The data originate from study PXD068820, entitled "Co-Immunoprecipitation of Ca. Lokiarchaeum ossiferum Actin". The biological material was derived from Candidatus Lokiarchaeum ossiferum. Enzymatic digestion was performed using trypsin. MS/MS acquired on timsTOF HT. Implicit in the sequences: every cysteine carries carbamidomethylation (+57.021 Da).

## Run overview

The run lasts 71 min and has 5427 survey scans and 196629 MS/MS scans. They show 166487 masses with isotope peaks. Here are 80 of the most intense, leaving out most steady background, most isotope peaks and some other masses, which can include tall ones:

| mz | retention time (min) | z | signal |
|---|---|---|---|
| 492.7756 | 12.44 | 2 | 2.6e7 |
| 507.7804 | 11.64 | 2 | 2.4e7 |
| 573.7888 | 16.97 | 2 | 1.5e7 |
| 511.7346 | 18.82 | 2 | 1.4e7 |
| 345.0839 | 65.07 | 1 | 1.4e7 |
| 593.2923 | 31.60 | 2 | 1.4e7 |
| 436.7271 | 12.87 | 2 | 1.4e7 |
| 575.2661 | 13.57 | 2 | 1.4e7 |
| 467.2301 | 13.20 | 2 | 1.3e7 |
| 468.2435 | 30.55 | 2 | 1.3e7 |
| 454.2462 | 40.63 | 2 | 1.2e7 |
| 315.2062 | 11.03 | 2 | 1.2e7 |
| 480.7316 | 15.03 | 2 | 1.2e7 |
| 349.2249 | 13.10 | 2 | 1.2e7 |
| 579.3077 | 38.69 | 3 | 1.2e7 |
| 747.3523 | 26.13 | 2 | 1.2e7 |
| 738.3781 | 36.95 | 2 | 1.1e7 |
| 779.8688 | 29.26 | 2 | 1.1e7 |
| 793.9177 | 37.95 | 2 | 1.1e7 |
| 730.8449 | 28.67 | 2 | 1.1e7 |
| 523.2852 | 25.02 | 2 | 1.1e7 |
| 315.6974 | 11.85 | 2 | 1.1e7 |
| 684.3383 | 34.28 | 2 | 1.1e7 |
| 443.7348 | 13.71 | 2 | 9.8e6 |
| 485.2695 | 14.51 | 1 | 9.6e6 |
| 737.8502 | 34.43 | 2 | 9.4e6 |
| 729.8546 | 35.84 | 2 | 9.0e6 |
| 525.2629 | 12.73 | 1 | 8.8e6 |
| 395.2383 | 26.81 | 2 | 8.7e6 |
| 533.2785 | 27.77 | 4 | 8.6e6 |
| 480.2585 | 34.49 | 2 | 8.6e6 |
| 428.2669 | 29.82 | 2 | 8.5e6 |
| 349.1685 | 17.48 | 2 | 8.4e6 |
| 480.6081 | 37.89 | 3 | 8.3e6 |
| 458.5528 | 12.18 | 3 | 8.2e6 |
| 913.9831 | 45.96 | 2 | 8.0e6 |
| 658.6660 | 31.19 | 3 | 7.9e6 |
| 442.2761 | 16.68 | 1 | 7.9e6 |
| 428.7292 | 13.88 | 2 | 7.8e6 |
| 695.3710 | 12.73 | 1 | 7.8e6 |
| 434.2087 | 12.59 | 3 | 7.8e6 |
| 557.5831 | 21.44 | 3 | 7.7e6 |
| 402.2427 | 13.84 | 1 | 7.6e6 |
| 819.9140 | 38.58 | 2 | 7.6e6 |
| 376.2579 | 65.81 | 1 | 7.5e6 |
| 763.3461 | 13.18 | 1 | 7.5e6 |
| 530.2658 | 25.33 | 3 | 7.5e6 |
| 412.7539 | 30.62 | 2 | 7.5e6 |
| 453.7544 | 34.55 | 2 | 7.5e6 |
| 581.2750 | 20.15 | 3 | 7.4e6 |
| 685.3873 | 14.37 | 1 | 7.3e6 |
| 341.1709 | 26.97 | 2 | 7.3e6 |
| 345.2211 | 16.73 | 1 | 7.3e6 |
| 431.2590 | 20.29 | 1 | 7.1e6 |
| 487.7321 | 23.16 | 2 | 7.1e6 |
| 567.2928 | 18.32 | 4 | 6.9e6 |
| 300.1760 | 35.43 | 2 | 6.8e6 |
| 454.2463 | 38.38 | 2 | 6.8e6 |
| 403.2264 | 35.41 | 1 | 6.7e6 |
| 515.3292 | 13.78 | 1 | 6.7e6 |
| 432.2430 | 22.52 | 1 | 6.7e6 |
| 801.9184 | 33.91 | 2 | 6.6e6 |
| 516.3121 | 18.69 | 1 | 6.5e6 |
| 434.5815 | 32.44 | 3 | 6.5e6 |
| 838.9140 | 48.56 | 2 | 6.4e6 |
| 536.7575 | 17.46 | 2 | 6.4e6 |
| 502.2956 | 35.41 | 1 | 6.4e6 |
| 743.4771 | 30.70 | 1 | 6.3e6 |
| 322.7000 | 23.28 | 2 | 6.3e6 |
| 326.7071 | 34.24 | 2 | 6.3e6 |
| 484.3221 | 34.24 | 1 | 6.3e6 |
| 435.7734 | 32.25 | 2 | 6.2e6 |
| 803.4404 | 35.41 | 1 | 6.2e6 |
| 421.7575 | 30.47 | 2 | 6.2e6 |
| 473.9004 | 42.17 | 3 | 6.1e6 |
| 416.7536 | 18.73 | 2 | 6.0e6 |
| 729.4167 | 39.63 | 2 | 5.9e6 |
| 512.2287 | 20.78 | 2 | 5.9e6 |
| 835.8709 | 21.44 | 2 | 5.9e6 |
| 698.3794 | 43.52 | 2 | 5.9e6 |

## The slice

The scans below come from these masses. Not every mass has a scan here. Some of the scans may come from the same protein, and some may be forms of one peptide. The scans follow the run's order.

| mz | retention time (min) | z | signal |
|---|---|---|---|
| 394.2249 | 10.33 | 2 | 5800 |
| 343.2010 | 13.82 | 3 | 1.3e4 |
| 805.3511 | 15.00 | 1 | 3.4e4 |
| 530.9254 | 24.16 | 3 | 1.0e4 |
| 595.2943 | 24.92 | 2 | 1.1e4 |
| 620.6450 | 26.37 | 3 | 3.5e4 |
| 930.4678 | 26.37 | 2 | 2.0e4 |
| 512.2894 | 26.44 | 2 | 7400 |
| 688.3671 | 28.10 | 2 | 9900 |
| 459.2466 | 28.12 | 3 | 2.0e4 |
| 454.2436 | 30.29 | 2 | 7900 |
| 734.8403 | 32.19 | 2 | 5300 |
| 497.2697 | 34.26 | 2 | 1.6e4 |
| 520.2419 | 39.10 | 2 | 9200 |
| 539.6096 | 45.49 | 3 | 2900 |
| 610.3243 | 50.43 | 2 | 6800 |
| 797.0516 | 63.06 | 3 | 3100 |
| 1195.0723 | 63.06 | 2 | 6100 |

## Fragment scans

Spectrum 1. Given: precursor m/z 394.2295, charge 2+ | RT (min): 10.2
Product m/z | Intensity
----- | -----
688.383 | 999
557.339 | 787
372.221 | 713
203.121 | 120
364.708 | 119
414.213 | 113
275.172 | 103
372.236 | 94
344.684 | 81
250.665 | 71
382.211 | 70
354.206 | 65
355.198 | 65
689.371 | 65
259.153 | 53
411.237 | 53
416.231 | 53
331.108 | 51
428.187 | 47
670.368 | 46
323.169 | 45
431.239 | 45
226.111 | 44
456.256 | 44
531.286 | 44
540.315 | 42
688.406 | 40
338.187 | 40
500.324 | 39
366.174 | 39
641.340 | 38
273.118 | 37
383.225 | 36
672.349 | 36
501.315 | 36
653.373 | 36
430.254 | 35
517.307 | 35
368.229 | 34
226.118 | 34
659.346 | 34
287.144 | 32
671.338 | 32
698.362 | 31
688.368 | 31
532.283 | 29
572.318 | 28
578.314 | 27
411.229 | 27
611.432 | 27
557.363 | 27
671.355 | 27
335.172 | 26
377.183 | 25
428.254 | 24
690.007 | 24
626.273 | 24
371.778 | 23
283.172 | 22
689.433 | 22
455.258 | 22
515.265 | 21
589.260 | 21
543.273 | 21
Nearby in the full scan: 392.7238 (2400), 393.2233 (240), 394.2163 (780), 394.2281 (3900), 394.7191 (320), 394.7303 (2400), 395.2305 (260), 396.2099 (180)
Marked peaks: 203.121 is a2, 226.118 is int(PQ), 250.665 is y4 2+, 275.172 is y2, 355.198 is y3-NH3, 372.221 is y3, 411.237 is int(GKPQ), 416.231 is b4, 500.324 is y4, 540.315 is y5-NH3, 557.339 is y5, 641.340 is b6, 671.355 is y6-NH3, 688.383 is y6
Peptide matches:
  VMGKPQK: 0.99
Protein: Iron-sulfur cluster carrier protein (NEF87_003277, A0ABY6HVV8)

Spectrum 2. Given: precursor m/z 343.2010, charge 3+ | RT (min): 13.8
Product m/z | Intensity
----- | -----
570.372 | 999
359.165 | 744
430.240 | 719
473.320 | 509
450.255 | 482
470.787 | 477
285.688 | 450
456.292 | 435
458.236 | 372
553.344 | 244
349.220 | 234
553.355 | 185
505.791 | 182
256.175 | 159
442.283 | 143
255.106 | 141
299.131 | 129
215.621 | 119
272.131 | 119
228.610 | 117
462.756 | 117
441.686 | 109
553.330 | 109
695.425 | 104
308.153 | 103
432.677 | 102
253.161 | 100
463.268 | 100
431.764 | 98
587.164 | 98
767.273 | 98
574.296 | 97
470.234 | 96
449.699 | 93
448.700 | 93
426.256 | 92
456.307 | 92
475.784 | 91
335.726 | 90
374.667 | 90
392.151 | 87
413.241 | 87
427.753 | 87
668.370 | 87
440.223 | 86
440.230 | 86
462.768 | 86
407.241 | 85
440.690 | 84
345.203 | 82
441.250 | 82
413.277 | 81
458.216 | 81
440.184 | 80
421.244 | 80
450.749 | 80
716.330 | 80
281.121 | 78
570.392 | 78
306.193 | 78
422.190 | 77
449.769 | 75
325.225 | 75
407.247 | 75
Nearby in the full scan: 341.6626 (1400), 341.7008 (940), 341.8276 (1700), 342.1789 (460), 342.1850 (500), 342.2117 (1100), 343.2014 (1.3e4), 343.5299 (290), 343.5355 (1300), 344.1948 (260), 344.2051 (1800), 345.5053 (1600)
Marked peaks: 256.175 is int(RV), 285.688 is y5 2+, 359.165 is b3, 413.277 is y7 2+, 430.240 is a4, 440.223 is b4-H2O, 441.250 is b8 2+, 456.292 is y4-NH3, 458.236 is b4, 470.787 is y8 2+, 473.320 is y4, 553.344 is y5-NH3, 570.372 is y5, 668.370 is b6
Peptide matches:
  SDRVPLRGK: 0.90
Protein: Methionine aminopeptidase (NEF87_004454, A0ABY6I018)

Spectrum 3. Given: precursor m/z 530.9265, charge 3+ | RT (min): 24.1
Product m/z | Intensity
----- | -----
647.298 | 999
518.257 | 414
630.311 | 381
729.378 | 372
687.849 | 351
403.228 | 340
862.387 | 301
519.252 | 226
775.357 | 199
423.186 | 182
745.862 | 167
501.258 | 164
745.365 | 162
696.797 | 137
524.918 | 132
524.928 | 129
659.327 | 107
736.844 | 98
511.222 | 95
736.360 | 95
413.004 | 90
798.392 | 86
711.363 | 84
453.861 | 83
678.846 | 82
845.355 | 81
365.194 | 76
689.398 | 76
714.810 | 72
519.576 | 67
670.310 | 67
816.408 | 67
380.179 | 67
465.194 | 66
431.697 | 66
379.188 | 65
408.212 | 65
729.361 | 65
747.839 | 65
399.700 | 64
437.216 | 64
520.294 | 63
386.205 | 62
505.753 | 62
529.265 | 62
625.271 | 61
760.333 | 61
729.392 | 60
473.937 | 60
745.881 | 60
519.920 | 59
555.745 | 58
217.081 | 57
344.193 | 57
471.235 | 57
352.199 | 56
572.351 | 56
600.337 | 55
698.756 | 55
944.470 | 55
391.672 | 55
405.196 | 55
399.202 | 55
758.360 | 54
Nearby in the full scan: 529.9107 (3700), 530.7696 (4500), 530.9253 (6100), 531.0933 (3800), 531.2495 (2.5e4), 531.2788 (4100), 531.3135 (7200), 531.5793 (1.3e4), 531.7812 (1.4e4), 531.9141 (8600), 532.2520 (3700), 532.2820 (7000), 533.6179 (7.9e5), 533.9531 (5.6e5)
Marked peaks: 217.081 is b2, 365.194 is b7 2+, 386.205 is y3-NH3, 399.700 is b8-H2O 2+, 403.228 is y3, 423.186 is y7-NH3 2+, 431.697 is y7 2+, 501.258 is b5, 518.257 is y4, 524.918 is parent-H2O 3+, 630.311 is b6, 647.298 is y5, 659.327 is y11 2+, 678.846 is y12-H2O 2+, 687.849 is y12 2+, 711.363 is b7-H2O, 729.378 is b7, 736.360 is y13-H2O 2+, 736.844 is y13-NH3 2+, 745.365 is y13 2+, 745.862 is y13 2+ M+1, 775.357 is y6, 798.392 is b8-H2O, 816.408 is b8, 845.355 is y7-NH3, 862.387 is y7, 944.470 is b9
Peptide matches:
  TDGKVEVSQEDIDR: 0.99
Protein: Iron-sulfur cluster carrier protein (NEF87_003277, A0ABY6HVV8)

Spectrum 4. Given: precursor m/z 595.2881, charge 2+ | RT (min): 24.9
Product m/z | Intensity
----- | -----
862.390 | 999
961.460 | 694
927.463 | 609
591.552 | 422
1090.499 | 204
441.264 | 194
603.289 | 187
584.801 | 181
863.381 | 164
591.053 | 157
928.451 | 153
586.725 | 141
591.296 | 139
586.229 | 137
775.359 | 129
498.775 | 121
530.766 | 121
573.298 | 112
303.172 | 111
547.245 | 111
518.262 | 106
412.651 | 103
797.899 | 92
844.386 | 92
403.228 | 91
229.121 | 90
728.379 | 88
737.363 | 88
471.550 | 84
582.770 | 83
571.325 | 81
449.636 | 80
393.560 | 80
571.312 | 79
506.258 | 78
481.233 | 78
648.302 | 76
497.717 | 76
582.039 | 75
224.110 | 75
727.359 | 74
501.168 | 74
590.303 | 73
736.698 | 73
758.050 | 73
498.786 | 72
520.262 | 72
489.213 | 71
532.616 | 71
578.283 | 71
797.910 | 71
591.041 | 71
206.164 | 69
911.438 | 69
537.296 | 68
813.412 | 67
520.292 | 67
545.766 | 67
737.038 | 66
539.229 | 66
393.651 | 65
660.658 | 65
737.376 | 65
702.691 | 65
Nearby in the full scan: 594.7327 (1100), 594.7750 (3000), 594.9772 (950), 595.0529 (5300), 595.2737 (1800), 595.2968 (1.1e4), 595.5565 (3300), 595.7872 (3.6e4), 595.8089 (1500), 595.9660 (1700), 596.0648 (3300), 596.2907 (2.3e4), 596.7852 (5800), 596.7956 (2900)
Against scan 3, the neutral mass is about 401.20 Da lighter. Recurring here: that scan's y3, y4, y6 and y7. Shifted by that mass: scan 3's b6 to 229.121 (b2 here).
Marked peaks: 229.121 is b2, 403.228 is y3, 481.233 is y8 2+, 518.262 is y4, 775.359 is y6, 844.386 is y7-H2O, 862.390 is y7, 961.460 is y8, 1090.499 is y9
Peptide matches:
  VEVSQEDIDR: 0.99
Protein: Iron-sulfur cluster carrier protein (NEF87_003277, A0ABY6HVV8)

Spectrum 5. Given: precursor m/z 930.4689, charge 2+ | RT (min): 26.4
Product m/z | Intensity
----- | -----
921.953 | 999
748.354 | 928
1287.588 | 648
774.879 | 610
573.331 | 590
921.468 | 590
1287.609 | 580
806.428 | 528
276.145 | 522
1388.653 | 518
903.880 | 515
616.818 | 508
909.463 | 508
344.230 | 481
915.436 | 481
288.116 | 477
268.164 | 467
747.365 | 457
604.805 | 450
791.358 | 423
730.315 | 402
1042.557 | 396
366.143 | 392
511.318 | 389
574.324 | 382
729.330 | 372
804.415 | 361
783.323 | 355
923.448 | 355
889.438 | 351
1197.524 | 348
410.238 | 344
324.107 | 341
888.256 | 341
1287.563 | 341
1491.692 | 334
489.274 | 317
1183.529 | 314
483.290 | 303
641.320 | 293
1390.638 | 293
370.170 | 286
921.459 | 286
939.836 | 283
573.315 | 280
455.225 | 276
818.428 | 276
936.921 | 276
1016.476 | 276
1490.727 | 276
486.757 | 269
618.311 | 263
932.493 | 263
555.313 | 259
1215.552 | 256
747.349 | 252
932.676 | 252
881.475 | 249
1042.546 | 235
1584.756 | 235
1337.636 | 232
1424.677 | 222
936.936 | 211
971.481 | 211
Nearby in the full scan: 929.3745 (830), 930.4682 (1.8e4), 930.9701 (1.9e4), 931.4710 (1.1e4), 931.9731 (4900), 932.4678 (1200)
Marked peaks: 489.274 is y4, 555.313 is b5-H2O, 573.331 is b5, 618.311 is y5, 729.330 is y6-H2O, 730.315 is y6-NH3, 747.349 is y6, 889.438 is y8, 921.459 is parent-H2O 2+, 921.953 is parent-NH3 2+, 1042.546 is b10, 1287.609 is y12, 1388.653 is y13, 1584.756 is b15
Peptide matches:
  KIETTPTEAAAEENVEK: 0.99
Protein: Methionine aminopeptidase (NEF87_004454, A0ABY6I018)

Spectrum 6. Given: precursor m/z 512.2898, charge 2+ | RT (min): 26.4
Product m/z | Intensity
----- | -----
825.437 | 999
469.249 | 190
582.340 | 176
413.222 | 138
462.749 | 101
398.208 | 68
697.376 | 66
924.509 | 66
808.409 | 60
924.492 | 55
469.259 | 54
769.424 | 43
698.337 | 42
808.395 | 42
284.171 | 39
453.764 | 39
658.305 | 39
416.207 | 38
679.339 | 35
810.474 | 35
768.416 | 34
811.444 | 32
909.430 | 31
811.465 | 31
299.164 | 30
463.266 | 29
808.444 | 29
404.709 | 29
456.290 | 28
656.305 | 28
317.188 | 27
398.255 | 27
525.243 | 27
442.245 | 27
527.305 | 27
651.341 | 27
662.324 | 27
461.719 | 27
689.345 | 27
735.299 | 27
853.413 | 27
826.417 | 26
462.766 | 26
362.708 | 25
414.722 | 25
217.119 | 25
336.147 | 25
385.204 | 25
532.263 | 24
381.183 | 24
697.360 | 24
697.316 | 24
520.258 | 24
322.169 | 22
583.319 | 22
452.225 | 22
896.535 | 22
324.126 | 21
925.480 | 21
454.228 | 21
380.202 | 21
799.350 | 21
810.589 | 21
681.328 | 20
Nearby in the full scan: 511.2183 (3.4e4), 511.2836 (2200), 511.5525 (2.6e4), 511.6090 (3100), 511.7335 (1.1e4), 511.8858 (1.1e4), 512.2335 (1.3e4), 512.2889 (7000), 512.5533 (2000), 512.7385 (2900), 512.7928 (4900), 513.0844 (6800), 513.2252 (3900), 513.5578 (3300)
Marked peaks: 380.202 is y3-H2O, 381.183 is y3-NH3, 398.208 is y3, 404.709 is y7-NH3 2+, 413.222 is y7 2+, 442.245 is b4, 452.225 is y4-NH3, 462.749 is y8 2+, 469.249 is y4, 582.340 is y5, 768.416 is y6, 808.409 is y7-NH3, 825.437 is y7, 924.509 is y8
Peptide matches:
  VVGWIAHNK: 0.99
Protein: Methionine aminopeptidase (NEF87_004454, A0ABY6I018)

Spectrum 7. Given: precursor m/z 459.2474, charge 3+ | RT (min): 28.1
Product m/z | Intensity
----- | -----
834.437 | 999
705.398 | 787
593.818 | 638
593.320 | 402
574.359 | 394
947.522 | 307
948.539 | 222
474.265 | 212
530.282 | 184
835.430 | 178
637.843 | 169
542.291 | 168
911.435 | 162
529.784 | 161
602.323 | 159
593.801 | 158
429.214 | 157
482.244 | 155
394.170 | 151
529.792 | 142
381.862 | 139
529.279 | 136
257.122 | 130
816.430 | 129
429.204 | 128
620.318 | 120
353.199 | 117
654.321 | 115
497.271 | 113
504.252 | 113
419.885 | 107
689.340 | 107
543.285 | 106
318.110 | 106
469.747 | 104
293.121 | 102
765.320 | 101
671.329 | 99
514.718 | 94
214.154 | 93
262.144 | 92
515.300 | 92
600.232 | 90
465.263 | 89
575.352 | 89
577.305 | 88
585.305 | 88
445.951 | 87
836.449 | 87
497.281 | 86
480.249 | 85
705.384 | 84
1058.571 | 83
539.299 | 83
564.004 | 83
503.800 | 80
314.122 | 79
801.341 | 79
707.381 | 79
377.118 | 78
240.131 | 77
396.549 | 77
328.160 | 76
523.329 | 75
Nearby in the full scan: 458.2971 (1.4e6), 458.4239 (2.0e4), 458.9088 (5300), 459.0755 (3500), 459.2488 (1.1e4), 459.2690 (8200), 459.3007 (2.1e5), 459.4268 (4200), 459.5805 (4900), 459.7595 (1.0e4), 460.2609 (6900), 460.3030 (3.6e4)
Marked peaks: 257.122 is int(QQ), 318.110 is int(MDA), 328.160 is int(AQQ), 353.199 is y6 2+, 429.214 is b4, 465.263 is y8-H2O 2+, 474.265 is y8 2+, 529.279 is y9-H2O 2+, 529.784 is y9-NH3 2+, 530.282 is y9-NH3 2+ M+1, 542.291 is b5, 574.359 is y5, 593.320 is y10-H2O 2+, 593.818 is y10-NH3 2+, 602.323 is y10 2+, 637.843 is y11 2+, 654.321 is b6-NH3, 671.329 is b6, 705.398 is y6, 816.430 is y7-H2O, 834.437 is y7, 947.522 is y8, 1058.571 is y9-NH3
Peptide matches:
  TAQQIEMDAIKK: 0.99
Protein: Iron-sulfur cluster carrier protein (NEF87_003277, A0ABY6HVV8)

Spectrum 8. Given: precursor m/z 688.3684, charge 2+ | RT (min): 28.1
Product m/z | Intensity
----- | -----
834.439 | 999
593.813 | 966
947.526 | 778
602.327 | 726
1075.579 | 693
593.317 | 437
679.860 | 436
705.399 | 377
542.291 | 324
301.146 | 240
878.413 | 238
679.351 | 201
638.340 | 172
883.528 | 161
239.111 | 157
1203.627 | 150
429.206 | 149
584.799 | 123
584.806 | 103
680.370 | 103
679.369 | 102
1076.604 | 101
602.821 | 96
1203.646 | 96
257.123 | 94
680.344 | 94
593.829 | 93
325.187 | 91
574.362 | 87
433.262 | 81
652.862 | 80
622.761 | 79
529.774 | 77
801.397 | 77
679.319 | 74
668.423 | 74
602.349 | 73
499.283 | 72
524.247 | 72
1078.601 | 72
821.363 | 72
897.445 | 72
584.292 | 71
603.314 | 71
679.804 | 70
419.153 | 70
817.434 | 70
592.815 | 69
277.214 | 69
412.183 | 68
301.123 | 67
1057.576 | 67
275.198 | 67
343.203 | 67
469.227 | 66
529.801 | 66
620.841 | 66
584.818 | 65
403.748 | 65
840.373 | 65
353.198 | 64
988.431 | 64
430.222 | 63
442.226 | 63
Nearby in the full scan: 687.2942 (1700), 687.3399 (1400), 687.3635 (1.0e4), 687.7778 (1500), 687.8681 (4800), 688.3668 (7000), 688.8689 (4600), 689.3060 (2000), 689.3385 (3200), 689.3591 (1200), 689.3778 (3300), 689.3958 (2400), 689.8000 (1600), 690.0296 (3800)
Same neutral mass as scan 7, in a different charge state and at about the same time. Recurring here: that scan's b4, b5, y5, y6, y6 2+, y7, y8 and y10 2+.
Marked peaks: 257.123 is int(QQ), 301.146 is b3, 353.198 is y6 2+, 412.183 is b4-NH3, 429.206 is b4, 529.774 is y9-NH3 2+, 542.291 is b5, 574.362 is y5, 593.317 is y10-H2O 2+, 593.813 is y10-NH3 2+, 602.327 is y10 2+, 679.369 is parent-H2O 2+, 679.860 is parent-NH3 2+, 705.399 is y6, 834.439 is y7, 947.526 is y8, 988.431 is b9, 1057.576 is y9-H2O, 1075.579 is y9, 1203.646 is y10
Peptide matches:
  TAQQIEMDAIKK: 0.99
Protein: Iron-sulfur cluster carrier protein (NEF87_003277, A0ABY6HVV8)

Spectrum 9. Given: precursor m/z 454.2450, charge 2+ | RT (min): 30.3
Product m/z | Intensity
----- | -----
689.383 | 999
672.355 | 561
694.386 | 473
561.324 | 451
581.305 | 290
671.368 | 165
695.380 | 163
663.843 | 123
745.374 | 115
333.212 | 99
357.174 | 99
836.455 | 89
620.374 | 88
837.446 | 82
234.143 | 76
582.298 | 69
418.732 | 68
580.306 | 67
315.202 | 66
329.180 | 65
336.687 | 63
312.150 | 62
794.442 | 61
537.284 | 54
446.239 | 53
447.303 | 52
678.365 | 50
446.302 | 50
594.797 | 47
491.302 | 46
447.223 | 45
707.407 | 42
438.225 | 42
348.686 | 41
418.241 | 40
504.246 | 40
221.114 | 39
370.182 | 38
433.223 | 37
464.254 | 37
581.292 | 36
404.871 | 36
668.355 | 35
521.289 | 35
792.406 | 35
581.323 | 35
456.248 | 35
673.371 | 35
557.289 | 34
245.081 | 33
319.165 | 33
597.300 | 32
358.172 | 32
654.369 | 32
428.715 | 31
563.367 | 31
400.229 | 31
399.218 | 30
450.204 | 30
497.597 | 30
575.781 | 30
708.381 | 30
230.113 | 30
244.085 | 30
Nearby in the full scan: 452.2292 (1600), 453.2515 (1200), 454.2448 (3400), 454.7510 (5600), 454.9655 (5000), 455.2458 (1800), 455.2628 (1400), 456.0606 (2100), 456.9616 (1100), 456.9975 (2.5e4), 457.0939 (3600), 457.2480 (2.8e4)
Marked peaks: 234.143 is y2, 315.202 is y3-H2O, 333.212 is y3, 336.687 is y6-NH3 2+, 357.174 is int(QDI), 418.732 is y7 2+, 446.302 is y4, 456.248 is int(QDIV), 504.246 is int(FQDI), 561.324 is y5, 671.368 is y6-H2O, 672.355 is y6-NH3, 689.383 is y6, 836.455 is y7
Peptide matches:
  AFQDIVSK: 0.99
Protein: Iron-sulfur cluster carrier protein (NEF87_003277, A0ABY6HVV8)

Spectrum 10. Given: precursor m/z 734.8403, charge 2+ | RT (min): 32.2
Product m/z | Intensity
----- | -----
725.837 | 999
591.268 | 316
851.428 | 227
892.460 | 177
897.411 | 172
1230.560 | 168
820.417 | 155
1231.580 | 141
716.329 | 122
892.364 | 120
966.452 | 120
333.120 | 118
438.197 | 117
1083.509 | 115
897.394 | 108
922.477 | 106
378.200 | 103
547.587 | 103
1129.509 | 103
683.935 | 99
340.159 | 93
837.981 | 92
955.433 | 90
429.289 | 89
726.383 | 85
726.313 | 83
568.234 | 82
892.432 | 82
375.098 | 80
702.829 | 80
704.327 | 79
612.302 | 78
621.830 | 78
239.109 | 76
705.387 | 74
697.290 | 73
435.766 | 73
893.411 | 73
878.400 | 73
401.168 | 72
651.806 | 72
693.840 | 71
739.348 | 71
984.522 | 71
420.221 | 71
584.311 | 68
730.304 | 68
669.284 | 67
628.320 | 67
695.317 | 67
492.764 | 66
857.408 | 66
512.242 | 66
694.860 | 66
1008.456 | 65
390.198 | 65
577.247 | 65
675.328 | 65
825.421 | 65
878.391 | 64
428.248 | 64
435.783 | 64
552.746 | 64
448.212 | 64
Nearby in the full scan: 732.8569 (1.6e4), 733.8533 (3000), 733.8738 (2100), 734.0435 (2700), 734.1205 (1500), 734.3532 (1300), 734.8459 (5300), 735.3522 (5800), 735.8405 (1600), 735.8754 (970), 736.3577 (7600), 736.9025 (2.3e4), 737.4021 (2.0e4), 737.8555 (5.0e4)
Marked peaks: 239.109 is b2, 340.159 is b3, 390.198 is y4, 591.268 is y7, 725.837 is parent-H2O 2+, 726.313 is parent-NH3 2+, 851.428 is y9, 878.400 is b7, 966.452 is y10, 1129.509 is y11, 1230.560 is y12
Peptide matches:
  THTYDLFGSGGGEK: 0.90
Protein: Iron-sulfur cluster carrier protein (NEF87_003277, A0ABY6HVV8)

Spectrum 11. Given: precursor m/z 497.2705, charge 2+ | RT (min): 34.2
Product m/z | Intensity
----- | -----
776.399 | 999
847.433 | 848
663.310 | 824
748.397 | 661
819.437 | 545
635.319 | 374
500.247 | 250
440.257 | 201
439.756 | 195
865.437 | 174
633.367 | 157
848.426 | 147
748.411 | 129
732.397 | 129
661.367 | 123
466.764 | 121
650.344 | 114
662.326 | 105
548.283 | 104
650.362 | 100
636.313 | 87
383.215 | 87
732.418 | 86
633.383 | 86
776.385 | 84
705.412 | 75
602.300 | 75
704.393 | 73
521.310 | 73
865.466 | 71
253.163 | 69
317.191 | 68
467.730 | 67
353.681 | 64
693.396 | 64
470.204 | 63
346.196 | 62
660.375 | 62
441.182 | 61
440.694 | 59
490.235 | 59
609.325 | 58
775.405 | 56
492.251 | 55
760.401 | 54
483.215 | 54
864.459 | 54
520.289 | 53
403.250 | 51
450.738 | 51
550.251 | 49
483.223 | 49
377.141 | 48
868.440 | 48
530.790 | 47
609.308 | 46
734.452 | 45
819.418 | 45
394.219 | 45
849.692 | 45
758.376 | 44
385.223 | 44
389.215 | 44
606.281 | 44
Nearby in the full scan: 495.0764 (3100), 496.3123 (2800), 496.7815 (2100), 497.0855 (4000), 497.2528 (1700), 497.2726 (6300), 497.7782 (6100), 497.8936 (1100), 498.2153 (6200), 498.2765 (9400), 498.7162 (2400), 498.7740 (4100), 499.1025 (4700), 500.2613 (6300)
Marked peaks: 383.215 is y6 2+, 385.223 is b3, 439.756 is y7 2+, 440.257 is y7 2+ M+1, 483.223 is b4-NH3, 500.247 is b4, 548.283 is int(IRDY), 609.325 is y5, 635.319 is a5, 663.310 is b5, 748.397 is y6-NH3, 758.376 is b6-H2O, 776.399 is b6, 819.437 is a7, 847.433 is b7
Peptide matches:
  DIRDYLAK: 0.99
Protein: Pyruvate synthase subunit PorB (NEF87_002288, A0ABY6HR71)

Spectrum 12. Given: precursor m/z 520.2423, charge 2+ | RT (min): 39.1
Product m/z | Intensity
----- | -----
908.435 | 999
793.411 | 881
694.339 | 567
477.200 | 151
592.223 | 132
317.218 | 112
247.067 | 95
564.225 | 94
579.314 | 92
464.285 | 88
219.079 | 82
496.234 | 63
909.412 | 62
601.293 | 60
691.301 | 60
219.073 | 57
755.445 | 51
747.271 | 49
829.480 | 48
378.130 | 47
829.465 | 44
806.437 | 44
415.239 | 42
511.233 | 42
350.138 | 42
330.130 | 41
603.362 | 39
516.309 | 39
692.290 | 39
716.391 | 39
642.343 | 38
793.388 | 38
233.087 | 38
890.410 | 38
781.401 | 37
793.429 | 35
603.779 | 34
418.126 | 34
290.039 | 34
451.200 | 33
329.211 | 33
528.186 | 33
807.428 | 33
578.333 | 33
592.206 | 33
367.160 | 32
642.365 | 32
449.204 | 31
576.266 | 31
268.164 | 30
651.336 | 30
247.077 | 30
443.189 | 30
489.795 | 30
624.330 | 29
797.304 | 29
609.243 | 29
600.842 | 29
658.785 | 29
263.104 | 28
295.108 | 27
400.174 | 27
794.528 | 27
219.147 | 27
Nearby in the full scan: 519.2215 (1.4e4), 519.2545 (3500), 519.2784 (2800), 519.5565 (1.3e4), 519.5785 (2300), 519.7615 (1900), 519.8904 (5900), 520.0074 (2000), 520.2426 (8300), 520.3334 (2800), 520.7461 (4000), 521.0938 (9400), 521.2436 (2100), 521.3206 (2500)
Marked peaks: 219.079 is a2, 247.077 is b2, 263.104 is int(DF), 317.218 is y3, 330.130 is int(DVD), 378.130 is int(DDF), 464.285 is y4, 477.200 is int(VDDF), 511.233 is parent-H2O 2+, 579.314 is y5, 694.339 is y6, 793.411 is y7, 908.435 is y8
Peptide matches:
  MDVDDFVAK: 0.99
Protein: GTP-binding protein (NEF87_001439, A0ABY6HRF0)

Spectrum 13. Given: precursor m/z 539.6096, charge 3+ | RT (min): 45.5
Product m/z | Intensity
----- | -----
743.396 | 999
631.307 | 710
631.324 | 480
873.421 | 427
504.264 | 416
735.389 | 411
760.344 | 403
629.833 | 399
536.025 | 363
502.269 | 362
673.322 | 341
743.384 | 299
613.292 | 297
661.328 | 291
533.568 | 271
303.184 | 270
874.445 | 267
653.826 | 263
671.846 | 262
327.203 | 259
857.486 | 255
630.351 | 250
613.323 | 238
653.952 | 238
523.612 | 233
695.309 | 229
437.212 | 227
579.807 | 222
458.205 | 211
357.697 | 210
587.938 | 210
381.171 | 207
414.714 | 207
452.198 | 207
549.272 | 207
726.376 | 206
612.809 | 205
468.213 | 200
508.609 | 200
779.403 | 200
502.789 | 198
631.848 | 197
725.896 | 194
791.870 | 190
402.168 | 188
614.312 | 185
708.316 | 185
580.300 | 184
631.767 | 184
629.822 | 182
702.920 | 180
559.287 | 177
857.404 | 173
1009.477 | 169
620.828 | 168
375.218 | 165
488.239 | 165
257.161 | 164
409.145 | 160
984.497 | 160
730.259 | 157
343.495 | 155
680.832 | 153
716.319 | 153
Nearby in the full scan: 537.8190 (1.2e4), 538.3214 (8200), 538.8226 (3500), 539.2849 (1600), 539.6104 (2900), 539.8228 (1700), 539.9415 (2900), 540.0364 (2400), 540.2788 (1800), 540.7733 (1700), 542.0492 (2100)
Marked peaks: 437.212 is b7 2+, 502.269 is y4, 549.272 is b9-H2O 2+, 620.828 is y10-H2O 2+, 629.833 is y10 2+, 631.324 is y5, 726.376 is y6-H2O, 743.396 is y12 2+, 760.344 is b6, 857.486 is y7, 873.421 is b7
Peptide matches:
  MNLTHYILEQAQR: 0.98
Protein: 4-hydroxybutyrate--CoA ligase 2 (NEF87_003610, A0ABY6HUX8)

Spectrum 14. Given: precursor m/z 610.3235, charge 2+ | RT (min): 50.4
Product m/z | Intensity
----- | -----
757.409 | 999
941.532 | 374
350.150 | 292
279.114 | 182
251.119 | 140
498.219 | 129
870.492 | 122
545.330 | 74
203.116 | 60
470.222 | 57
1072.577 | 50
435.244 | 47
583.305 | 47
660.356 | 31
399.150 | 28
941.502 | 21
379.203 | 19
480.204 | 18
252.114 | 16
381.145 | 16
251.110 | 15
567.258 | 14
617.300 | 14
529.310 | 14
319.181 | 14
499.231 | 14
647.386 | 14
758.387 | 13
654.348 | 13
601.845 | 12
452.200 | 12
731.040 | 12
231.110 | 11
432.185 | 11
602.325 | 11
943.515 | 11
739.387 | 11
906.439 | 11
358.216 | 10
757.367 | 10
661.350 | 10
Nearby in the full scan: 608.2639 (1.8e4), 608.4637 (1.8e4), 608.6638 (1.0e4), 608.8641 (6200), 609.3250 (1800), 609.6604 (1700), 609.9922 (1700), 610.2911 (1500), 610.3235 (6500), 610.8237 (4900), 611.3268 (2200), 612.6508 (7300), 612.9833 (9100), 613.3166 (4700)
Marked peaks: 251.119 is a2, 279.114 is b2, 350.150 is b3, 379.203 is y7 2+, 399.150 is int(PDAD), 498.219 is int(PDADV), 545.330 is y5, 660.356 is y6, 739.387 is y7-H2O, 757.409 is y7, 870.492 is y8, 941.532 is y9, 1072.577 is y10
Peptide matches:
  FMAIPDADVLK: 0.99
Protein: Pyruvate synthase subunit PorA (NEF87_002874, A0ABY6HVV1)

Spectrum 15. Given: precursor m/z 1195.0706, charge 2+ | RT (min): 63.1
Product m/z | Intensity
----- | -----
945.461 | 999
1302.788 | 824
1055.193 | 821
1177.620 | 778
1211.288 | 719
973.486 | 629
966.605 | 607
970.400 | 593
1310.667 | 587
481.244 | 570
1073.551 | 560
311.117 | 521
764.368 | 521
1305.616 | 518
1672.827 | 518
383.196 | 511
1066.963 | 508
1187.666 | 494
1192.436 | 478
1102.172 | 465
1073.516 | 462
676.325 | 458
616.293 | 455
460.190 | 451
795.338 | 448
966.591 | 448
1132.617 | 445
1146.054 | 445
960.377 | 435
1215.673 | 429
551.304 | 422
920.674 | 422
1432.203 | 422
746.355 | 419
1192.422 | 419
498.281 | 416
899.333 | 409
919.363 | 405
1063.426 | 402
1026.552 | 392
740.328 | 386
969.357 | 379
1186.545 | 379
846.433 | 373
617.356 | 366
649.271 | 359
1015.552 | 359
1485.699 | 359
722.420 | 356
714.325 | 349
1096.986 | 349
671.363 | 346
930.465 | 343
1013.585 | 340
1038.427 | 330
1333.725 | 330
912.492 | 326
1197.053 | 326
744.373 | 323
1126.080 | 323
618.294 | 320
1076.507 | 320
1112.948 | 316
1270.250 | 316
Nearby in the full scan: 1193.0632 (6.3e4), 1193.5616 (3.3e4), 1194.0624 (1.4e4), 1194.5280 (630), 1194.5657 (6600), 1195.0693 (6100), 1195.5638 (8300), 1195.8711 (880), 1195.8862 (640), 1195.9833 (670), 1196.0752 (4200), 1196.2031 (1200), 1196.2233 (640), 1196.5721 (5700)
Marked peaks: 617.356 is y7, 671.363 is y8-NH3, 1015.552 is y12, 1186.545 is parent-NH3 2+, 1215.673 is y14
Peptide matches:
  VPAFYCCFETVAANAAGASAALK: 0.60
  another sequence or form: 0.40
Protein: Pyruvate synthase subunit PorB (NEF87_002288, A0ABY6HR71), if the peptide is right

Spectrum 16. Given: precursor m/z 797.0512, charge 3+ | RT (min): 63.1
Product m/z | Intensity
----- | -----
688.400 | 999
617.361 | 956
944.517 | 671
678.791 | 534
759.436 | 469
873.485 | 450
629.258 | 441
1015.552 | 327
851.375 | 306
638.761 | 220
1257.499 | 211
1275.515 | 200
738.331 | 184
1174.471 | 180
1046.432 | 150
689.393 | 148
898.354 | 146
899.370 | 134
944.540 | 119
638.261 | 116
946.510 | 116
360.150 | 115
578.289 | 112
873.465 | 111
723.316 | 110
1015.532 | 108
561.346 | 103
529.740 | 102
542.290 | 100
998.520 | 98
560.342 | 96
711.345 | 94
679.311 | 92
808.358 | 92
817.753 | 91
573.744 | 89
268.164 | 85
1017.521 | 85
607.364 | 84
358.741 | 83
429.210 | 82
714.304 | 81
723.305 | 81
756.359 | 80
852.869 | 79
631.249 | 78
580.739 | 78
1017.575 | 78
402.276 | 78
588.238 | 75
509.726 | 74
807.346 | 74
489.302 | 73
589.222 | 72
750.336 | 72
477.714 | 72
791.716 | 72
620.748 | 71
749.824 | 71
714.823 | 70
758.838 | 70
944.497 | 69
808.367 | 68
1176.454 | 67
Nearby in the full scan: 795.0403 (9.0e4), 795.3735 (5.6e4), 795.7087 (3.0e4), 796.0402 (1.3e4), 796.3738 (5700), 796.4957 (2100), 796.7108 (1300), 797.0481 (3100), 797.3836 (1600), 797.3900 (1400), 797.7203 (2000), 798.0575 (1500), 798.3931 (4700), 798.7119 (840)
Marked peaks: 268.164 is b3, 402.276 is y4, 489.302 is y5, 560.342 is y6, 578.289 is b5, 617.361 is y7, 688.400 is y8, 738.331 is b6, 759.436 is y9, 873.485 is y10, 898.354 is b7, 944.517 is y11, 998.520 is y12-NH3, 1015.552 is y12, 1174.471 is b9, 1257.499 is b10-H2O, 1275.515 is b10
Peptide matches:
  VPAFYCCFETVAANAAGASAALK: 0.99
Protein: Pyruvate synthase subunit PorB (NEF87_002288, A0ABY6HR71)

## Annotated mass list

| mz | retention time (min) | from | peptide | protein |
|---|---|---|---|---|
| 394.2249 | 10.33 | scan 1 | VMGKPQK | Iron-sulfur cluster carrier protein (A0ABY6HVV8) |
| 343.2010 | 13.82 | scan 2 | SDRVPLRGK | Methionine aminopeptidase (A0ABY6I018) |
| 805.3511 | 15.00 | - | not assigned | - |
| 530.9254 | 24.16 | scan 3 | TDGKVEVSQEDIDR | Iron-sulfur cluster carrier protein (A0ABY6HVV8) |
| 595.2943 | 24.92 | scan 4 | VEVSQEDIDR | Iron-sulfur cluster carrier protein (A0ABY6HVV8) |
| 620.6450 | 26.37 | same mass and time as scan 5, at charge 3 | KIETTPTEAAAEENVEK | Methionine aminopeptidase (A0ABY6I018) |
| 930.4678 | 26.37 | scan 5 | KIETTPTEAAAEENVEK | Methionine aminopeptidase (A0ABY6I018) |
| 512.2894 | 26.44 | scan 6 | VVGWIAHNK | Methionine aminopeptidase (A0ABY6I018) |
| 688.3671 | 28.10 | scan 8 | TAQQIEMDAIKK | Iron-sulfur cluster carrier protein (A0ABY6HVV8) |
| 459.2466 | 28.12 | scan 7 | TAQQIEMDAIKK | Iron-sulfur cluster carrier protein (A0ABY6HVV8) |
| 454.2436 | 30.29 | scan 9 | AFQDIVSK | Iron-sulfur cluster carrier protein (A0ABY6HVV8) |
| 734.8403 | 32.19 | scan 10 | THTYDLFGSGGGEK | Iron-sulfur cluster carrier protein (A0ABY6HVV8) |
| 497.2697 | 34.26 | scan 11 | DIRDYLAK | Pyruvate synthase subunit PorB (A0ABY6HR71) |
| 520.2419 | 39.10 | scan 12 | MDVDDFVAK | GTP-binding protein (A0ABY6HRF0) |
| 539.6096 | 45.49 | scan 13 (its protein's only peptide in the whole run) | MNLTHYILEQAQR | 4-hydroxybutyrate--CoA ligase 2 (A0ABY6HUX8) (rests on one peptide) |
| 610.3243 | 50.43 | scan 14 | FMAIPDADVLK | Pyruvate synthase subunit PorA (A0ABY6HVV1) |
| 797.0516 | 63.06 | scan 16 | VPAFYCCFETVAANAAGASAALK | Pyruvate synthase subunit PorB (A0ABY6HR71) |
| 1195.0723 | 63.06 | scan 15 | VPAFYCCFETVAANAAGASAALK (uncertain) | Pyruvate synthase subunit PorB (A0ABY6HR71), if the peptide is right |

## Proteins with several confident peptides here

- Scans 1, 3, 4, 7, 8, 9 and 10: 6 peptides of Iron-sulfur cluster carrier protein (NEF87_003277, A0ABY6HVV8). These scans cover residues 2-34, 226-239 and 280-287 of its 293 residues.
- Scans 2, 5 and 6: 3 peptides of Methionine aminopeptidase (NEF87_004454, A0ABY6I018). These scans cover residues 7-23, 254-262 and 267-275 of its 337 residues.
- Scans 11 and 16: 2 peptides of Pyruvate synthase subunit PorB (NEF87_002288, A0ABY6HR71). These scans cover residues 64-86 and 263-270 of its 307 residues. Scan 15 may belong here too.